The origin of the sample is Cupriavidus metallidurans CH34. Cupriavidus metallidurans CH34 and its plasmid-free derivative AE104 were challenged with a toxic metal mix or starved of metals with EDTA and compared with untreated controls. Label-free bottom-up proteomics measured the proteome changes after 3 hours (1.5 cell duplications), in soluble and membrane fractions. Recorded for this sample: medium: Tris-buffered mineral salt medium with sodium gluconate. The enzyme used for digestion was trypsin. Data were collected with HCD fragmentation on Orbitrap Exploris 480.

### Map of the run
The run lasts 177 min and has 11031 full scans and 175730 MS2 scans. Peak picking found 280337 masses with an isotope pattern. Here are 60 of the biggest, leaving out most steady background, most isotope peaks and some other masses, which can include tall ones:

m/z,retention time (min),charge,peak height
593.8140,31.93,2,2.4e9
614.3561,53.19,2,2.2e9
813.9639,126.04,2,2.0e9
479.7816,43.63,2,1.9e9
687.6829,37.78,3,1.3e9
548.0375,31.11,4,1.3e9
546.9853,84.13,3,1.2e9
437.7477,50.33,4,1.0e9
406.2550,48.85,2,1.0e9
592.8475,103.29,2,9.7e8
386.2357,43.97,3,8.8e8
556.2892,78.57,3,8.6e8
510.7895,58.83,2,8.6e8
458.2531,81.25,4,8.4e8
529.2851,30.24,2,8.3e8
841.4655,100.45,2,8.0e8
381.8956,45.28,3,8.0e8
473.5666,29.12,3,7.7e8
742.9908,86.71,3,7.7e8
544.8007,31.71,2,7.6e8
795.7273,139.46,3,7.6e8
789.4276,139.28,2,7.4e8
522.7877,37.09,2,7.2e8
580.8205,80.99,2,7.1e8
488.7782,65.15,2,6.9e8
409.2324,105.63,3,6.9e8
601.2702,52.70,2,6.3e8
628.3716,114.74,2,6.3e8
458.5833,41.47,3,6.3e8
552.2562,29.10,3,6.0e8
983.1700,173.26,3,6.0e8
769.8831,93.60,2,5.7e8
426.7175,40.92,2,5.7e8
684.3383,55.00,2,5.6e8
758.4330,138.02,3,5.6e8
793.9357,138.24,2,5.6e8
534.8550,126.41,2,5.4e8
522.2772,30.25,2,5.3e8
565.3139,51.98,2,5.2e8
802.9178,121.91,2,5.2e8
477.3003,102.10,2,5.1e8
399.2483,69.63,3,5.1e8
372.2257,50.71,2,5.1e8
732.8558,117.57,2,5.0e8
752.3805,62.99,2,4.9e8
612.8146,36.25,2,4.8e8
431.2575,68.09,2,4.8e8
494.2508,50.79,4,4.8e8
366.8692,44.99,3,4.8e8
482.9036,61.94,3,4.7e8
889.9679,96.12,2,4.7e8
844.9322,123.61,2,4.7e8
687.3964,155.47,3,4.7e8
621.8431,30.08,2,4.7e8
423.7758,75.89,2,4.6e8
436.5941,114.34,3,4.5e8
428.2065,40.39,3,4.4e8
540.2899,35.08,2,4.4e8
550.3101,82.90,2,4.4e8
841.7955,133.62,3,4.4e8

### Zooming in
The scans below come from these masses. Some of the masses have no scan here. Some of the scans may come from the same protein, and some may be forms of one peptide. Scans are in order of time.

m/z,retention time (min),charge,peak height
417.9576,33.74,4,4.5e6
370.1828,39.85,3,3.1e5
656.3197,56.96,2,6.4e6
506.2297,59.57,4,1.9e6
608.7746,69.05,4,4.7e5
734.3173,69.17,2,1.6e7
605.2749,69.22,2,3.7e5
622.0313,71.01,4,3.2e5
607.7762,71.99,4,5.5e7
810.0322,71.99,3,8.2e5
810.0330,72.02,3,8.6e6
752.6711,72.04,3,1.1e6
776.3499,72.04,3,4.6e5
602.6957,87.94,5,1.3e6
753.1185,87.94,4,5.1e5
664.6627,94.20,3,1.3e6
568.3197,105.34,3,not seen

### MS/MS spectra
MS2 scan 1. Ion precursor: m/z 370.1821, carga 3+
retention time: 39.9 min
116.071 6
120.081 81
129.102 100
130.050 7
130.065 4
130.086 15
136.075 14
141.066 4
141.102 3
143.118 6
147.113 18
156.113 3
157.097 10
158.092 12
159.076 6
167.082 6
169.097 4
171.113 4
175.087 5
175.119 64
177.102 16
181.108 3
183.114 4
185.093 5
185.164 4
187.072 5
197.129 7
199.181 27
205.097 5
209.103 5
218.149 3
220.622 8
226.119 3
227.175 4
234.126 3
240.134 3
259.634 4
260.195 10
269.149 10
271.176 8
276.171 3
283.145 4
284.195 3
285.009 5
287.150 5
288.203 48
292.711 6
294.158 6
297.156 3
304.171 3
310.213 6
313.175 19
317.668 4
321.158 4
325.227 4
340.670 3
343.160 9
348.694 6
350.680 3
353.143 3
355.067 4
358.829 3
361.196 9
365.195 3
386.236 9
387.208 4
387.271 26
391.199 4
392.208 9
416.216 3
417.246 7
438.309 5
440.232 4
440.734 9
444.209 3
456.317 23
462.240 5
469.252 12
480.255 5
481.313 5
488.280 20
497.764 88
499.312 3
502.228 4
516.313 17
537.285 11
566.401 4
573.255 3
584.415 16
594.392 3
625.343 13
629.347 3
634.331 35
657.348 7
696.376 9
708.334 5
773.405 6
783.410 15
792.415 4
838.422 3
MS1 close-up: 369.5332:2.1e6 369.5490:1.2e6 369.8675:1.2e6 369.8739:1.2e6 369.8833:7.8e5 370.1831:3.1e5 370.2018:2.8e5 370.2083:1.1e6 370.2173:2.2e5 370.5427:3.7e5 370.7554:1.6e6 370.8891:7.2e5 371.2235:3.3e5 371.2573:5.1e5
Ion assignments: {"120.081": "immonium F", "175.119": "y1", "136.075": "immonium Y", "158.092": "y1-NH3", "537.285": "y4", "269.149": "y4^2+", "220.622": "y3^2+", "440.232": "y3", "283.145": "y6^3+", "234.126": "a2", "350.680": "y5^2+"}
ID: NFFYPHQR
P(correct): 0.45
Looks chimeric with: LLPSAHAIER (3+, m/z 369.55): b2 227.175, y3 417.246, y4 488.280, y5 625.343, y6 696.376, y7 783.410

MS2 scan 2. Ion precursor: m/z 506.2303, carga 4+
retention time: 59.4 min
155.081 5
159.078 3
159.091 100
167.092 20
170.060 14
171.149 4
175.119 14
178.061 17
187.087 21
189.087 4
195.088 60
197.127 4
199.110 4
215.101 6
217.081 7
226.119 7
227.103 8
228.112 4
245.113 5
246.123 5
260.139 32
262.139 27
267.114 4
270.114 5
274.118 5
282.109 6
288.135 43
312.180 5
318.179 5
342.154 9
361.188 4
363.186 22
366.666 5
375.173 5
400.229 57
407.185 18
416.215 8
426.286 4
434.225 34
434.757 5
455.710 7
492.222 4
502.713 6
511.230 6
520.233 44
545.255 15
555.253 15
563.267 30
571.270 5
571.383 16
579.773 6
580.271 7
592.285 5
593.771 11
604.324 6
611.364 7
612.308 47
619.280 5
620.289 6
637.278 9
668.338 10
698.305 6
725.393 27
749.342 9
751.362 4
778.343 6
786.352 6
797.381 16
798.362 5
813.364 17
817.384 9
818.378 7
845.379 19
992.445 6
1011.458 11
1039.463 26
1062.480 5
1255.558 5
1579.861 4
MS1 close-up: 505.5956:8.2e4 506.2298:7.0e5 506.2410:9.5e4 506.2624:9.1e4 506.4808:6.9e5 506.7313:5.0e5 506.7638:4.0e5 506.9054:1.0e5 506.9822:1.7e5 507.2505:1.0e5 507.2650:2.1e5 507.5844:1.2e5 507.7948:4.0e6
Ion assignments: {"159.091": "immonium W", "195.088": "b2", "520.233": "b9^2+", "434.225": "y4", "563.267": "y5", "262.139": "y2", "1039.463": "b9", "363.186": "y3", "167.092": "a2", "407.185": "b7^2+", "813.364": "b7", "545.255": "y5-H2O", "593.771": "b10^2+", "1011.458": "a9", "749.342": "y6", "637.278": "b11^2+", "342.154": "b3", "227.103": "internal EP", "416.215": "y4-H2O", "818.378": "y7-H2O", "217.081": "internal TD", "455.710": "b8^2+", "511.230": "b9-H2O^2+", "274.118": "internal SW", "1255.558": "b11-H2O", "366.666": "y6-NH3^2+", "245.113": "y2-NH3", "246.123": "internal SW-CO", "375.173": "y6^2+", "492.222": "y8^2+", "189.087": "internal TD-CO"}
ID: GHFGREEPEFSWEATDK
P(correct): 0.99

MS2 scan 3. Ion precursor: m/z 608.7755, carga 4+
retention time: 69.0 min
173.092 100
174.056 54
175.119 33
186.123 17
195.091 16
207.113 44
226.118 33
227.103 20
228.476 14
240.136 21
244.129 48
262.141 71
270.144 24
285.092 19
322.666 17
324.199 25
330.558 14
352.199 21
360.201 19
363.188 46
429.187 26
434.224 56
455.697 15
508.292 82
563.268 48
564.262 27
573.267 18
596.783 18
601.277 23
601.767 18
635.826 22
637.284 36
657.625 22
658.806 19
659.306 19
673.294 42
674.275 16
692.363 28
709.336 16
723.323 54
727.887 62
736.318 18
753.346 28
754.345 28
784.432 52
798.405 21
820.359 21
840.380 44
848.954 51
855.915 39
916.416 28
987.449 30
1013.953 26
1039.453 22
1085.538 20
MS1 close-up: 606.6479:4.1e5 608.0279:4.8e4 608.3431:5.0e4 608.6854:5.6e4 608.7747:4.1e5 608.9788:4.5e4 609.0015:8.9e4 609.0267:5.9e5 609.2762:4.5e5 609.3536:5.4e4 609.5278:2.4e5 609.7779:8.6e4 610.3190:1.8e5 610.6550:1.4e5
Compared with scan 2, this peptide measures about 410.18 Da heavier. The peaks in common include that scan's y2, y3, y4 and y5.
Ion assignments: {"173.092": "b2", "262.141": "y2", "434.224": "y4", "723.323": "b13^2+", "244.129": "b3", "563.268": "y5", "363.188": "y3", "840.380": "y7", "226.118": "b3-H2O", "987.449": "y8", "916.416": "y15^2+", "753.346": "y6", "429.187": "internal AYGH", "601.277": "b6", "659.306": "b12^2+ isotope", "658.806": "b12^2+", "601.767": "b11-NH3^2+", "736.318": "y12^2+"}
ID: TAAYGHFGREEPEFSW[Trp->Kynurenin]EATDK
P(correct): 0.90

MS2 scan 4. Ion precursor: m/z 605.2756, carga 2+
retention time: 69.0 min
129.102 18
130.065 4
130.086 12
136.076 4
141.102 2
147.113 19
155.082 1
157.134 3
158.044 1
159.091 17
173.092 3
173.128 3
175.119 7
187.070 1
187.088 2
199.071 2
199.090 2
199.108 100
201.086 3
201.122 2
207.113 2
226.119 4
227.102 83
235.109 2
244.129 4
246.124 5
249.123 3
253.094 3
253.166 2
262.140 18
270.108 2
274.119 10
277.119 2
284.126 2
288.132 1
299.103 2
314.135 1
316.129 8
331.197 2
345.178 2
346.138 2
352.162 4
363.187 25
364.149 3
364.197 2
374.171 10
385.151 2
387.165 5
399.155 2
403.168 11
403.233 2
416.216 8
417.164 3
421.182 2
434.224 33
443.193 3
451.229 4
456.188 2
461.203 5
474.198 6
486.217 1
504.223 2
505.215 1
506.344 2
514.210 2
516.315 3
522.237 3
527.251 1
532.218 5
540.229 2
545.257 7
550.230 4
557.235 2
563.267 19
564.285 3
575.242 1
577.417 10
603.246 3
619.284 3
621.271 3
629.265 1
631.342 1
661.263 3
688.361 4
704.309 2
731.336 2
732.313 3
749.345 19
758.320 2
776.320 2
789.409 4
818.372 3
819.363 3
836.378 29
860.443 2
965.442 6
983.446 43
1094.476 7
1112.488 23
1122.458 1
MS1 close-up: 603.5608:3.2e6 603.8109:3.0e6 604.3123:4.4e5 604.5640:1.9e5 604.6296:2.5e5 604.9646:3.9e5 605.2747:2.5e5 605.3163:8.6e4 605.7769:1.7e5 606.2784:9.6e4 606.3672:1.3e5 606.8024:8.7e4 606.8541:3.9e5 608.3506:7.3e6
Relative to scan 2, the neutral mass is about 812.36 Da lighter. Recurring here: scan 2's y2, y3, y4, y5 and y6. Moved by the same mass: that scan's b9 to 227.102 (b2 here).
Ion assignments: {"199.108": "a2", "227.102": "b2", "983.446": "y8", "434.224": "y4", "836.378": "y7", "363.187": "y3", "1112.488": "y9", "147.113": "y1", "563.267": "y5", "749.345": "y6", "129.102": "y1-H2O", "262.140": "y2", "159.091": "immonium W", "130.086": "y1-NH3", "274.119": "internal SW", "374.171": "b3", "316.129": "internal WE", "416.216": "y4-H2O", "1094.476": "y9-H2O", "545.257": "y5-H2O", "965.442": "y8-H2O", "474.198": "internal SWEA", "461.203": "b4", "246.124": "internal SW-CO", "387.165": "internal WEA", "550.230": "internal EFSW", "244.129": "y2-H2O", "818.372": "y7-H2O", "417.164": "internal EATD", "443.193": "b4-H2O", "249.123": "internal EF-CO", "201.086": "internal EA", "364.149": "internal EFS", "173.092": "internal AT", "732.313": "y6-NH3", "277.119": "internal EF", "207.113": "internal FS-CO", "345.178": "y3-H2O", "776.320": "b6", "346.138": "internal EFS-H2O", "235.109": "internal FS", "758.320": "b6-H2O", "731.336": "y6-H2O", "155.082": "internal AT-H2O", "629.265": "b5-H2O", "288.132": "internal WE-CO"}
ID: PEFSWEATDK
P(correct): 0.99

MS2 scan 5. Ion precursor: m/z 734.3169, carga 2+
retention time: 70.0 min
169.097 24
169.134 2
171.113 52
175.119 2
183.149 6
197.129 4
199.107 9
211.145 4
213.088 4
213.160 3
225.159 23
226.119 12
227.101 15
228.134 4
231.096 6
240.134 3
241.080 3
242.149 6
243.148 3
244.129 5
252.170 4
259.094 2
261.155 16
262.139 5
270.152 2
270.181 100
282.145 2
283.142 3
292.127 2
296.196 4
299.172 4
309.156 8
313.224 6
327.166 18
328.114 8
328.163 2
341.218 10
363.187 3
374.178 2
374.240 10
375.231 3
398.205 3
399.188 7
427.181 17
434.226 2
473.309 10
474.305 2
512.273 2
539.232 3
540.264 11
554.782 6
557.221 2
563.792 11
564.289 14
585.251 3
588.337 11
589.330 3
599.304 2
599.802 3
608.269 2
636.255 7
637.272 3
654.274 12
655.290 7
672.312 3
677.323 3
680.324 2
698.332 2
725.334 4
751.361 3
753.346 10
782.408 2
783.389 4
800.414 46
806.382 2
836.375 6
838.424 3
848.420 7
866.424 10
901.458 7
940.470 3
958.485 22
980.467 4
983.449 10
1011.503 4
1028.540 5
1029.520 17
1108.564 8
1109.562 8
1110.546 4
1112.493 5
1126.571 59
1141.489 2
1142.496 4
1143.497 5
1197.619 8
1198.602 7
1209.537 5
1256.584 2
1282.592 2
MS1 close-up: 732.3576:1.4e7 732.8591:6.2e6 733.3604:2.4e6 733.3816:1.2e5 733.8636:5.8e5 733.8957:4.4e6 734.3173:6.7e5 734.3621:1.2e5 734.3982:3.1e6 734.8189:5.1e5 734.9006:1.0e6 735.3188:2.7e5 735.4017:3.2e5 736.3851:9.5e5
Compared with scan 4, this peptide measures about 258.08 Da heavier. Shared peaks include that scan's y2, y3, y4, y7, y8 and y9.
Ion assignments: {"983.449": "y8", "231.096": "a2", "836.375": "y7", "1209.537": "y10", "262.139": "y2", "1112.493": "y9", "244.129": "y2-H2O", "241.080": "b2-H2O", "363.187": "y3", "259.094": "b2", "434.226": "y4"}
ID: EEPEFSWEATDK
P(correct): 0.90

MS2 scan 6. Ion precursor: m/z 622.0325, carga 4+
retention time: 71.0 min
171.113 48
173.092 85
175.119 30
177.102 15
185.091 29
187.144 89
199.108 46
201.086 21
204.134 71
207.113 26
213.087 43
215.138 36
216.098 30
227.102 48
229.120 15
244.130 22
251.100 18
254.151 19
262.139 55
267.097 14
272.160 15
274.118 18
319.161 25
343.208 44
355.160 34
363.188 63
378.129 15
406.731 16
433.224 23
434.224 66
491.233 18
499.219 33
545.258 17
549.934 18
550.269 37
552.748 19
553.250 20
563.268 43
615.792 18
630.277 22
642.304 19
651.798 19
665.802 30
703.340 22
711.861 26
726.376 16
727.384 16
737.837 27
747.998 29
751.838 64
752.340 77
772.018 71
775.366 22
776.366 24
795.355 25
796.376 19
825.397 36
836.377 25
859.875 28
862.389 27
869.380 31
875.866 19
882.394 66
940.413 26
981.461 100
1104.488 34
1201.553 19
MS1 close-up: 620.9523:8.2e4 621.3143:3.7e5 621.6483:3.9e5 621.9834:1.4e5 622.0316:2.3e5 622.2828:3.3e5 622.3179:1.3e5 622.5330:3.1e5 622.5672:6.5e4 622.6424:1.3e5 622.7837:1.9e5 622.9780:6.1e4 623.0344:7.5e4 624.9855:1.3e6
Ion assignments: {"173.092": "b2", "752.340": "b13^2+ isotope", "434.224": "y4", "751.838": "b13^2+", "363.188": "y3", "262.139": "y2", "563.268": "y5", "747.998": "y18^3+", "859.875": "b15-H2O^2+", "862.389": "b8", "795.355": "y20^3+", "836.377": "y7", "630.277": "b11-NH3^2+", "244.130": "b3", "545.258": "y5-H2O"}
ID: TAAYGH[Carbamidomethyl]FGREEPEFSWEATDK
P(correct): 0.45
Could also be: TAAYGHFGREEPE[Carbamidomethyl]FSWEATDK (0.10); TAAYGHFGRE[Carbamidomethyl]EPEFSWEATDK (0.10); TAAYGHFGREE[Carbamidomethyl]PEFSWEATDK (0.10)
Same sequence; the site is what is uncertain.

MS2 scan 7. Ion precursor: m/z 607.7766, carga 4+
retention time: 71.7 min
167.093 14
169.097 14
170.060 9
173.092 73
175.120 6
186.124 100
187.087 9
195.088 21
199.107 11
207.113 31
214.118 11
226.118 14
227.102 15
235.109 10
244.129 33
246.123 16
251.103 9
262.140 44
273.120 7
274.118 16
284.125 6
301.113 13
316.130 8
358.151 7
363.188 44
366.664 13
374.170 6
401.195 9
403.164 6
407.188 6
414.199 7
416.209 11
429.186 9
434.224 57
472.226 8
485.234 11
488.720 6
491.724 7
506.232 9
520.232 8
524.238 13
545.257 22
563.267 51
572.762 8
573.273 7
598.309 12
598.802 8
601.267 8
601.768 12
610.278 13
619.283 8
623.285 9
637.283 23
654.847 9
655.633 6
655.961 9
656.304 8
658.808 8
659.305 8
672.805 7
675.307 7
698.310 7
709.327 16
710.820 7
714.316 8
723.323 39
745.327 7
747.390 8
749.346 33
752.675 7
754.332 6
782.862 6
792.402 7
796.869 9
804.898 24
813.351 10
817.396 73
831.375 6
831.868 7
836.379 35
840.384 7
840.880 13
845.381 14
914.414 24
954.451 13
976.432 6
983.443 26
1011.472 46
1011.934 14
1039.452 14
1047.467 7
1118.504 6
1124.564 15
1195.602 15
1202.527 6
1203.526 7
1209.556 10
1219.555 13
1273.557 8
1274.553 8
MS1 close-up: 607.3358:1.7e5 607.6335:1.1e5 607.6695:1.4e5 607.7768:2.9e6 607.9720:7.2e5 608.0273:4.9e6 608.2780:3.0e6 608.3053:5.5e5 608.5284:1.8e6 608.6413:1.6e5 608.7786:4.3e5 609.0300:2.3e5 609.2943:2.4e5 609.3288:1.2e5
Against scan 3, this peptide measures about 4.00 Da lighter. Recurring here: that scan's b3, b6, b12^2+, b13^2+, y2, y3, y4 and y5. Shifted by that mass, divided by the ion's charge: that scan's y6 to 749.346, y7 to 836.379, y8 to 983.443, y15^2+ to 914.414.
Ion assignments: {"173.092": "b2", "434.224": "y4", "563.267": "y5", "1011.472": "y17^2+", "363.188": "y3", "262.140": "y2", "723.323": "b13^2+", "836.379": "y7", "244.129": "b3", "749.346": "y6", "207.113": "internal AY-CO", "983.443": "y8", "914.414": "y15^2+", "545.257": "y5-H2O", "195.088": "internal GH", "274.118": "internal SW", "246.123": "internal SW-CO", "227.102": "internal EP", "167.093": "internal GH-CO", "226.118": "b3-H2O", "840.880": "y14^2+", "1219.555": "b11", "366.664": "y6-NH3^2+", "610.278": "b11^2+", "601.768": "b11-NH3^2+", "199.107": "internal EP-CO", "416.209": "y4-H2O", "235.109": "internal AY", "1209.556": "y10", "429.186": "internal AYGH", "796.869": "b14^2+", "659.305": "b12^2+ isotope", "658.808": "b12^2+", "601.267": "b6", "316.130": "internal WE", "714.316": "b13-H2O^2+", "472.226": "b9-H2O^2+", "831.868": "b15-NH3^2+", "1203.526": "b11-NH3 isotope", "358.151": "internal YGH", "752.675": "y19^3+", "840.384": "b15^2+", "1202.527": "b11-NH3", "407.188": "b4", "655.633": "y16^3+", "374.170": "internal PEF", "831.375": "b15-H2O^2+", "403.164": "internal SWE"}
ID: TAAYGHFGREEPEFSWEATDK
P(correct): 0.99

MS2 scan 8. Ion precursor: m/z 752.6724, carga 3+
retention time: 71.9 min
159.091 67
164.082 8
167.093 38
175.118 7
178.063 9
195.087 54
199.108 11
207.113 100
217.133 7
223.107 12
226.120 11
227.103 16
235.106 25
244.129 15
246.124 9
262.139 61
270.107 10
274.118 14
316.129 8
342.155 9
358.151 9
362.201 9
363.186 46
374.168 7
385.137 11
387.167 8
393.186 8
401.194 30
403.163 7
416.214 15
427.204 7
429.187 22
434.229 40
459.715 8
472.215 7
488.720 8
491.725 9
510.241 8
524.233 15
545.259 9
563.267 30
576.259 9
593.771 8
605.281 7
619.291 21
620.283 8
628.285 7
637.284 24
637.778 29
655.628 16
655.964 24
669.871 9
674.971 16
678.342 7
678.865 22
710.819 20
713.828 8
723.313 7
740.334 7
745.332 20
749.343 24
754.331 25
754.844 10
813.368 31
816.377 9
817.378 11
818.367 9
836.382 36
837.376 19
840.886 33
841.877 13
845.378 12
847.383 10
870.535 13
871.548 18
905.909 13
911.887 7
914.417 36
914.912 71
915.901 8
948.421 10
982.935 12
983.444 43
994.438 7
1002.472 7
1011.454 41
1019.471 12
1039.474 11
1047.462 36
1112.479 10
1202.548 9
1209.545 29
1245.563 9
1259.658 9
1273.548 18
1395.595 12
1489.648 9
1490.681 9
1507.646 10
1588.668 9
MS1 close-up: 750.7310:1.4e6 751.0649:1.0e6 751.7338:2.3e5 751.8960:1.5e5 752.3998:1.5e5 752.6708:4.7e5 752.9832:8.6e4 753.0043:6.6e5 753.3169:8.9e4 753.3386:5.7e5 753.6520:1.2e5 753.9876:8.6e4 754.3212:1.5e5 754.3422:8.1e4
Against scan 7, this peptide measures about 172.08 Da lighter. The peaks in common include that scan's y6, y7, y8, y10, y14^2+, y15^2+, y16^3+ and y17^2+. Shifted by that mass, divided by the ion's charge: scan 7's b4 to 235.106 (b2 here), b6 to 429.187 (b4 here), b11 to 1047.462 (b9 here), b11^2+ to 524.233 (b9^2+ here), b13^2+ to 637.284 (b11^2+ here).
Ion assignments: {"207.113": "a2", "914.912": "y15^2+ isotope", "159.091": "immonium W", "262.139": "y2", "195.087": "internal GH", "363.186": "y3", "983.444": "y8", "1011.454": "y17^2+", "434.229": "y4", "167.093": "internal GH-CO", "914.417": "y15^2+", "836.382": "y7", "1047.462": "b9", "840.886": "y14^2+", "401.194": "a4", "563.267": "y5", "1209.545": "y10", "235.106": "b2", "754.331": "b13^2+", "749.343": "y6", "655.964": "y16^3+ isotope", "637.284": "b11^2+", "429.187": "b4", "710.819": "b12^2+", "745.332": "b13-H2O^2+", "1273.548": "b11", "227.103": "internal EP", "655.628": "y16^3+", "416.214": "y4-H2O", "524.233": "b9^2+", "244.129": "y2-H2O", "274.118": "b3-H2O", "905.909": "y15-NH3^2+", "982.935": "y16^2+", "1019.471": "a9", "199.108": "internal EP-CO", "847.383": "b14^2+", "1507.646": "b13", "1112.479": "y9", "545.259": "y5-H2O", "818.367": "y7-H2O", "576.259": "b5", "1489.648": "b13-H2O", "342.155": "internal GHF", "1245.563": "a11", "358.151": "internal YGH", "316.129": "internal WE", "459.715": "b8^2+", "387.167": "internal WEA", "403.163": "internal SWE", "605.281": "y10^2+", "628.285": "b11-H2O^2+", "911.887": "b15^2+", "374.168": "internal PEF", "472.215": "internal GREE"}
ID: AYGHFGREEPEFSWEATDK
P(correct): 0.99

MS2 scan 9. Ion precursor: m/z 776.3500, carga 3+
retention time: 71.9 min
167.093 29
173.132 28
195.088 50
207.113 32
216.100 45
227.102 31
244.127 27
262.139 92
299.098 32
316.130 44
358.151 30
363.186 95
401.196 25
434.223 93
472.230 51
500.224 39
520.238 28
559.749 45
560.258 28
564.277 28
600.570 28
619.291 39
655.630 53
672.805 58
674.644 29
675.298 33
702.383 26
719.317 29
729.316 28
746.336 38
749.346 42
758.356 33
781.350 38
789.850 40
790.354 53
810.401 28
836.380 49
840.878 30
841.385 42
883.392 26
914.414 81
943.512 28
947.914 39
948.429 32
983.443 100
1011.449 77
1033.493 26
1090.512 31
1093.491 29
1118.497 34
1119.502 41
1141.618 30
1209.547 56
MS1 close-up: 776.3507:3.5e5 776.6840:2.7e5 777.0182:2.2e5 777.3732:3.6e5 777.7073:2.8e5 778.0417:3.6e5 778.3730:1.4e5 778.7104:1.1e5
Relative to scan 8, this peptide measures about 71.03 Da heavier. The two peak together, so the shorter may have broken off the longer in the ion source. Shared peaks include scan 8's y4, y6, y7, y8, y10, y14^2+, y15^2+ and y17^2+. Moved by the same mass, divided by the ion's charge: that scan's b4 to 500.224 (b5 here), b9 to 1118.497 (b10 here), b9^2+ to 559.749 (b10^2+ here), b11^2+ to 672.805 (b12^2+ here), b12^2+ to 746.336 (b13^2+ here).
Ion assignments: {"983.443": "y8", "363.186": "y3", "434.223": "y4", "262.139": "y2", "914.414": "y15^2+", "1011.449": "y17^2+", "672.805": "b12^2+", "1209.547": "y10", "790.354": "b14^2+ isotope", "472.230": "a5", "195.088": "internal GH", "836.380": "y7", "559.749": "b10^2+", "316.130": "internal WE", "841.385": "y14^2+ isotope", "749.346": "y6", "1119.502": "y19-H2O^2+", "789.850": "b14^2+", "500.224": "b5", "746.336": "b13^2+", "1118.497": "b10", "227.102": "internal EP", "358.151": "internal YGH", "840.878": "y14^2+", "167.093": "internal GH-CO", "244.127": "y2-H2O"}
ID: AAYGHFGREEPEFSWEATDK
P(correct): 0.99

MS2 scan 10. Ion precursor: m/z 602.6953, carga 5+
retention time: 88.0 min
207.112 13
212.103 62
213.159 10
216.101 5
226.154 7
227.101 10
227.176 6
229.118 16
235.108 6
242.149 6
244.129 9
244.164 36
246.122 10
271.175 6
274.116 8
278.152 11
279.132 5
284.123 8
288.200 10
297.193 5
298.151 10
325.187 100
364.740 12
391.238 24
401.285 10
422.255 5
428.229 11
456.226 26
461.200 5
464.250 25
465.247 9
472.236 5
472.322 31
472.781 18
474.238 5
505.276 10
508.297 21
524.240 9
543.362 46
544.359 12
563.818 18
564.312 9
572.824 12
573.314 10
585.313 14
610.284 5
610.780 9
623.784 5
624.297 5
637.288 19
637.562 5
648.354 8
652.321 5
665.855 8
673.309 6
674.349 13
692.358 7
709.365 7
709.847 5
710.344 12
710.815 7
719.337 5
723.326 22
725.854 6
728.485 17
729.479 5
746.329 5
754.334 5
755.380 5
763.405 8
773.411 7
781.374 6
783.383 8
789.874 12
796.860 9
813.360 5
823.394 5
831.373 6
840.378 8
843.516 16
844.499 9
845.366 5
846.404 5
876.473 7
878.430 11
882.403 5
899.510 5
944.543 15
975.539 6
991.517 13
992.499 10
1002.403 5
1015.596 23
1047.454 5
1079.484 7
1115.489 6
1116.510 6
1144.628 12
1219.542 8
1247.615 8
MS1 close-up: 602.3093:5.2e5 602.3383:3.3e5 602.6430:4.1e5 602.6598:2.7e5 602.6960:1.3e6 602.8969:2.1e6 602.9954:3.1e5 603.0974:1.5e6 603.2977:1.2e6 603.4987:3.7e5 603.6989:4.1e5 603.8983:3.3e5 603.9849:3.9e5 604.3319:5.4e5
Compared with scan 7, this peptide measures about 581.36 Da heavier. Recurring here: that scan's b3, b11, b11^2+, b13^2+, b14^2+ and b15^2+. Shifted by that mass: that scan's y2 to 843.516 (y7 here), y3 to 944.543 (y8 here), y4 to 1015.596 (y9 here), y5 to 1144.628 (y10 here).
Ion assignments: {"543.362": "y5", "472.322": "y4", "1015.596": "y9", "723.326": "b13^2+", "508.297": "y9^2+", "472.781": "y8^2+", "563.818": "y10-H2O^2+", "728.485": "y6", "843.516": "y7", "944.543": "y8", "1144.628": "y10", "572.824": "y10^2+", "364.740": "y6^2+", "401.285": "y3", "288.200": "y2", "244.129": "b3", "564.312": "y10-NH3^2+", "796.860": "b14^2+", "1219.542": "b11", "840.378": "b15^2+", "665.855": "y11^2+", "709.365": "y12^2+", "831.373": "b15-H2O^2+", "271.175": "y2-NH3", "472.236": "b9-H2O^2+", "422.255": "y7^2+", "461.200": "internal PEFS", "610.284": "b11^2+"}
ID: TAAYGHFGREEPEFSWEATDK[Carbamidomethyl]AAILR
P(correct): 0.90

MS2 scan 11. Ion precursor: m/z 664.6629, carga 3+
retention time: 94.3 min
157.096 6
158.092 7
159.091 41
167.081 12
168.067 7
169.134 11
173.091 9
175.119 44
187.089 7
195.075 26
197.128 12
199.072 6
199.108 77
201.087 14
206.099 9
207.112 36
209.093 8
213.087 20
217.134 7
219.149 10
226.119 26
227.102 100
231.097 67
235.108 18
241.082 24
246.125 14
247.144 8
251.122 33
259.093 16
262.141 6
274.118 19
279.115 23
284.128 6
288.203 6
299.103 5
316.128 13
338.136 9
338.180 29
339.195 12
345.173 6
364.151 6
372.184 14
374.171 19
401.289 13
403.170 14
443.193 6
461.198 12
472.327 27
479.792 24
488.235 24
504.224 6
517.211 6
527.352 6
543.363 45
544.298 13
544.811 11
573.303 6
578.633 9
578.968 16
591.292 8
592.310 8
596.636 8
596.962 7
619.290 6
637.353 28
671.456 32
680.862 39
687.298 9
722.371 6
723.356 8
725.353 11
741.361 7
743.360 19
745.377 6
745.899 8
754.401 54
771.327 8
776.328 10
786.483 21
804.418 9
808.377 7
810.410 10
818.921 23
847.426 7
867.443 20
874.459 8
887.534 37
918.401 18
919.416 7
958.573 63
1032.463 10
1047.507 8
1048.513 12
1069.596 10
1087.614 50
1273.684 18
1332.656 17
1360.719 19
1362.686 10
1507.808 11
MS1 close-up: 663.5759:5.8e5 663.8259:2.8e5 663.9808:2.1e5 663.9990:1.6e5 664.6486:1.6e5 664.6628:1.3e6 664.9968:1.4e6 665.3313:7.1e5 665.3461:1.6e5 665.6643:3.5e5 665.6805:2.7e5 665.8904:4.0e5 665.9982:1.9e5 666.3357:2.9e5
Compared with scan 5, the neutral mass is about 524.35 Da heavier. Shared peaks include that scan's b2. Shifted by that mass: scan 5's y2 to 786.483 (y7 here), y3 to 887.534 (y8 here), y4 to 958.573 (y9 here), y7 to 1360.719 (y12 here), y8 to 1507.808 (y13 here).
Ion assignments: {"227.102": "internal EP", "199.108": "internal EP-CO", "231.097": "a2", "958.573": "y9", "754.401": "y13^2+", "1087.614": "y10", "543.363": "y5", "175.119": "y1", "159.091": "immonium W", "680.862": "y12^2+", "887.534": "y8", "207.112": "internal FS-CO", "671.456": "y6", "637.353": "y11^2+", "472.327": "y4", "479.792": "y9^2+", "241.082": "b2-H2O", "818.921": "y14^2+", "786.483": "y7", "867.443": "y15^2+", "1360.719": "y12", "274.118": "internal SW", "374.171": "internal PEF", "235.108": "internal FS", "1273.684": "y11", "259.093": "b2", "578.968": "y15^3+ isotope", "201.087": "internal EA", "246.125": "internal SW-CO", "316.128": "internal WE", "401.289": "y3", "1507.808": "y13", "776.328": "internal PEFSWE", "1069.596": "y10-H2O", "810.410": "y14-NH3^2+", "338.136": "b3-H2O", "173.091": "internal AT", "578.633": "y15^3+", "209.093": "internal EP-H2O", "745.899": "y13-NH3^2+", "158.092": "y1-NH3", "288.203": "y2", "364.151": "internal EFS"}
ID: EEPEFSWEATDKAAILR
P(correct): 0.99

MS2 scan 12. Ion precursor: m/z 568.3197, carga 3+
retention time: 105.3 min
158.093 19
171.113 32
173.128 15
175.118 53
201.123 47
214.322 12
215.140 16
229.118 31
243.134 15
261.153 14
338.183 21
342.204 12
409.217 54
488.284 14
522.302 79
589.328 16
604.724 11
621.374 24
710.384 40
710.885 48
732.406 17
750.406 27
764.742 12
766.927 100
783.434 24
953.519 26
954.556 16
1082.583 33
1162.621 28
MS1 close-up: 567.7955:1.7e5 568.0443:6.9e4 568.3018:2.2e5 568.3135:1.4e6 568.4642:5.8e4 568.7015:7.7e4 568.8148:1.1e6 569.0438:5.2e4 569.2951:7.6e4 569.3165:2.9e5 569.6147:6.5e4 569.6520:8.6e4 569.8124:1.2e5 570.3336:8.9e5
Ion assignments: {"766.927": "y13^2+", "522.302": "y4", "409.217": "y3", "175.118": "y1", "710.885": "y12^2+ isotope", "201.123": "internal SL", "710.384": "y12^2+", "1082.583": "b10", "171.113": "b2", "229.118": "internal LD", "1162.621": "y10", "750.406": "y6", "621.374": "y5", "338.183": "y2", "158.093": "y1-NH3", "732.406": "y6-H2O", "215.140": "internal LT", "173.128": "internal SL-CO", "342.204": "internal EVL"}
ID: GLLTRPSLDEVLAYR
P(correct): 0.99

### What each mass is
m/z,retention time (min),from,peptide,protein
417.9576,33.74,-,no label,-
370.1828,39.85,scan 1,NFFYPHQR (only a guess),"Ergothioneine biosynthesis protein EgtB (Q1LN04), if the peptide is right"
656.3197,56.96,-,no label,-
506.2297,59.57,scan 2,GHFGREEPEFSWEATDK,metK
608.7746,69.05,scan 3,TAAYGHFGREEPEFSW[Trp->Kynurenin]EATDK,metK
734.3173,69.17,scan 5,EEPEFSWEATDK,metK
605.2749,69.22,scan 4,PEFSWEATDK,metK
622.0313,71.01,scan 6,TAAYGH[Carbamidomethyl]FGREEPEFSWEATDK (only a guess),"metK, if the peptide is right"
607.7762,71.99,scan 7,TAAYGHFGREEPEFSWEATDK,metK
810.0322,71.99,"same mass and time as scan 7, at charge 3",TAAYGHFGREEPEFSWEATDK,metK
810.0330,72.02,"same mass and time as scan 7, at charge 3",TAAYGHFGREEPEFSWEATDK,metK
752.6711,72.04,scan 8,AYGHFGREEPEFSWEATDK,metK
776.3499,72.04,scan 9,AAYGHFGREEPEFSWEATDK,metK
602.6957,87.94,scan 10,TAAYGHFGREEPEFSWEATDK[Carbamidomethyl]AAILR,metK
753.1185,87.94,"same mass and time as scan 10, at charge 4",TAAYGHFGREEPEFSWEATDK[Carbamidomethyl]AAILR,metK
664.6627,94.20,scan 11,EEPEFSWEATDKAAILR,metK
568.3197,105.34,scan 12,GLLTRPSLDEVLAYR,Ergothioneine biosynthesis protein EgtB (Q1LN04)

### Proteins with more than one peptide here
- Scans 2, 3, 4, 5, 7, 8, 9, 10 and 11: 8 peptides of S-adenosylmethionine synthase (metK, Q1LS34). These scans cover residues 357-382 of its 387 residues. Scan 6 may belong here too.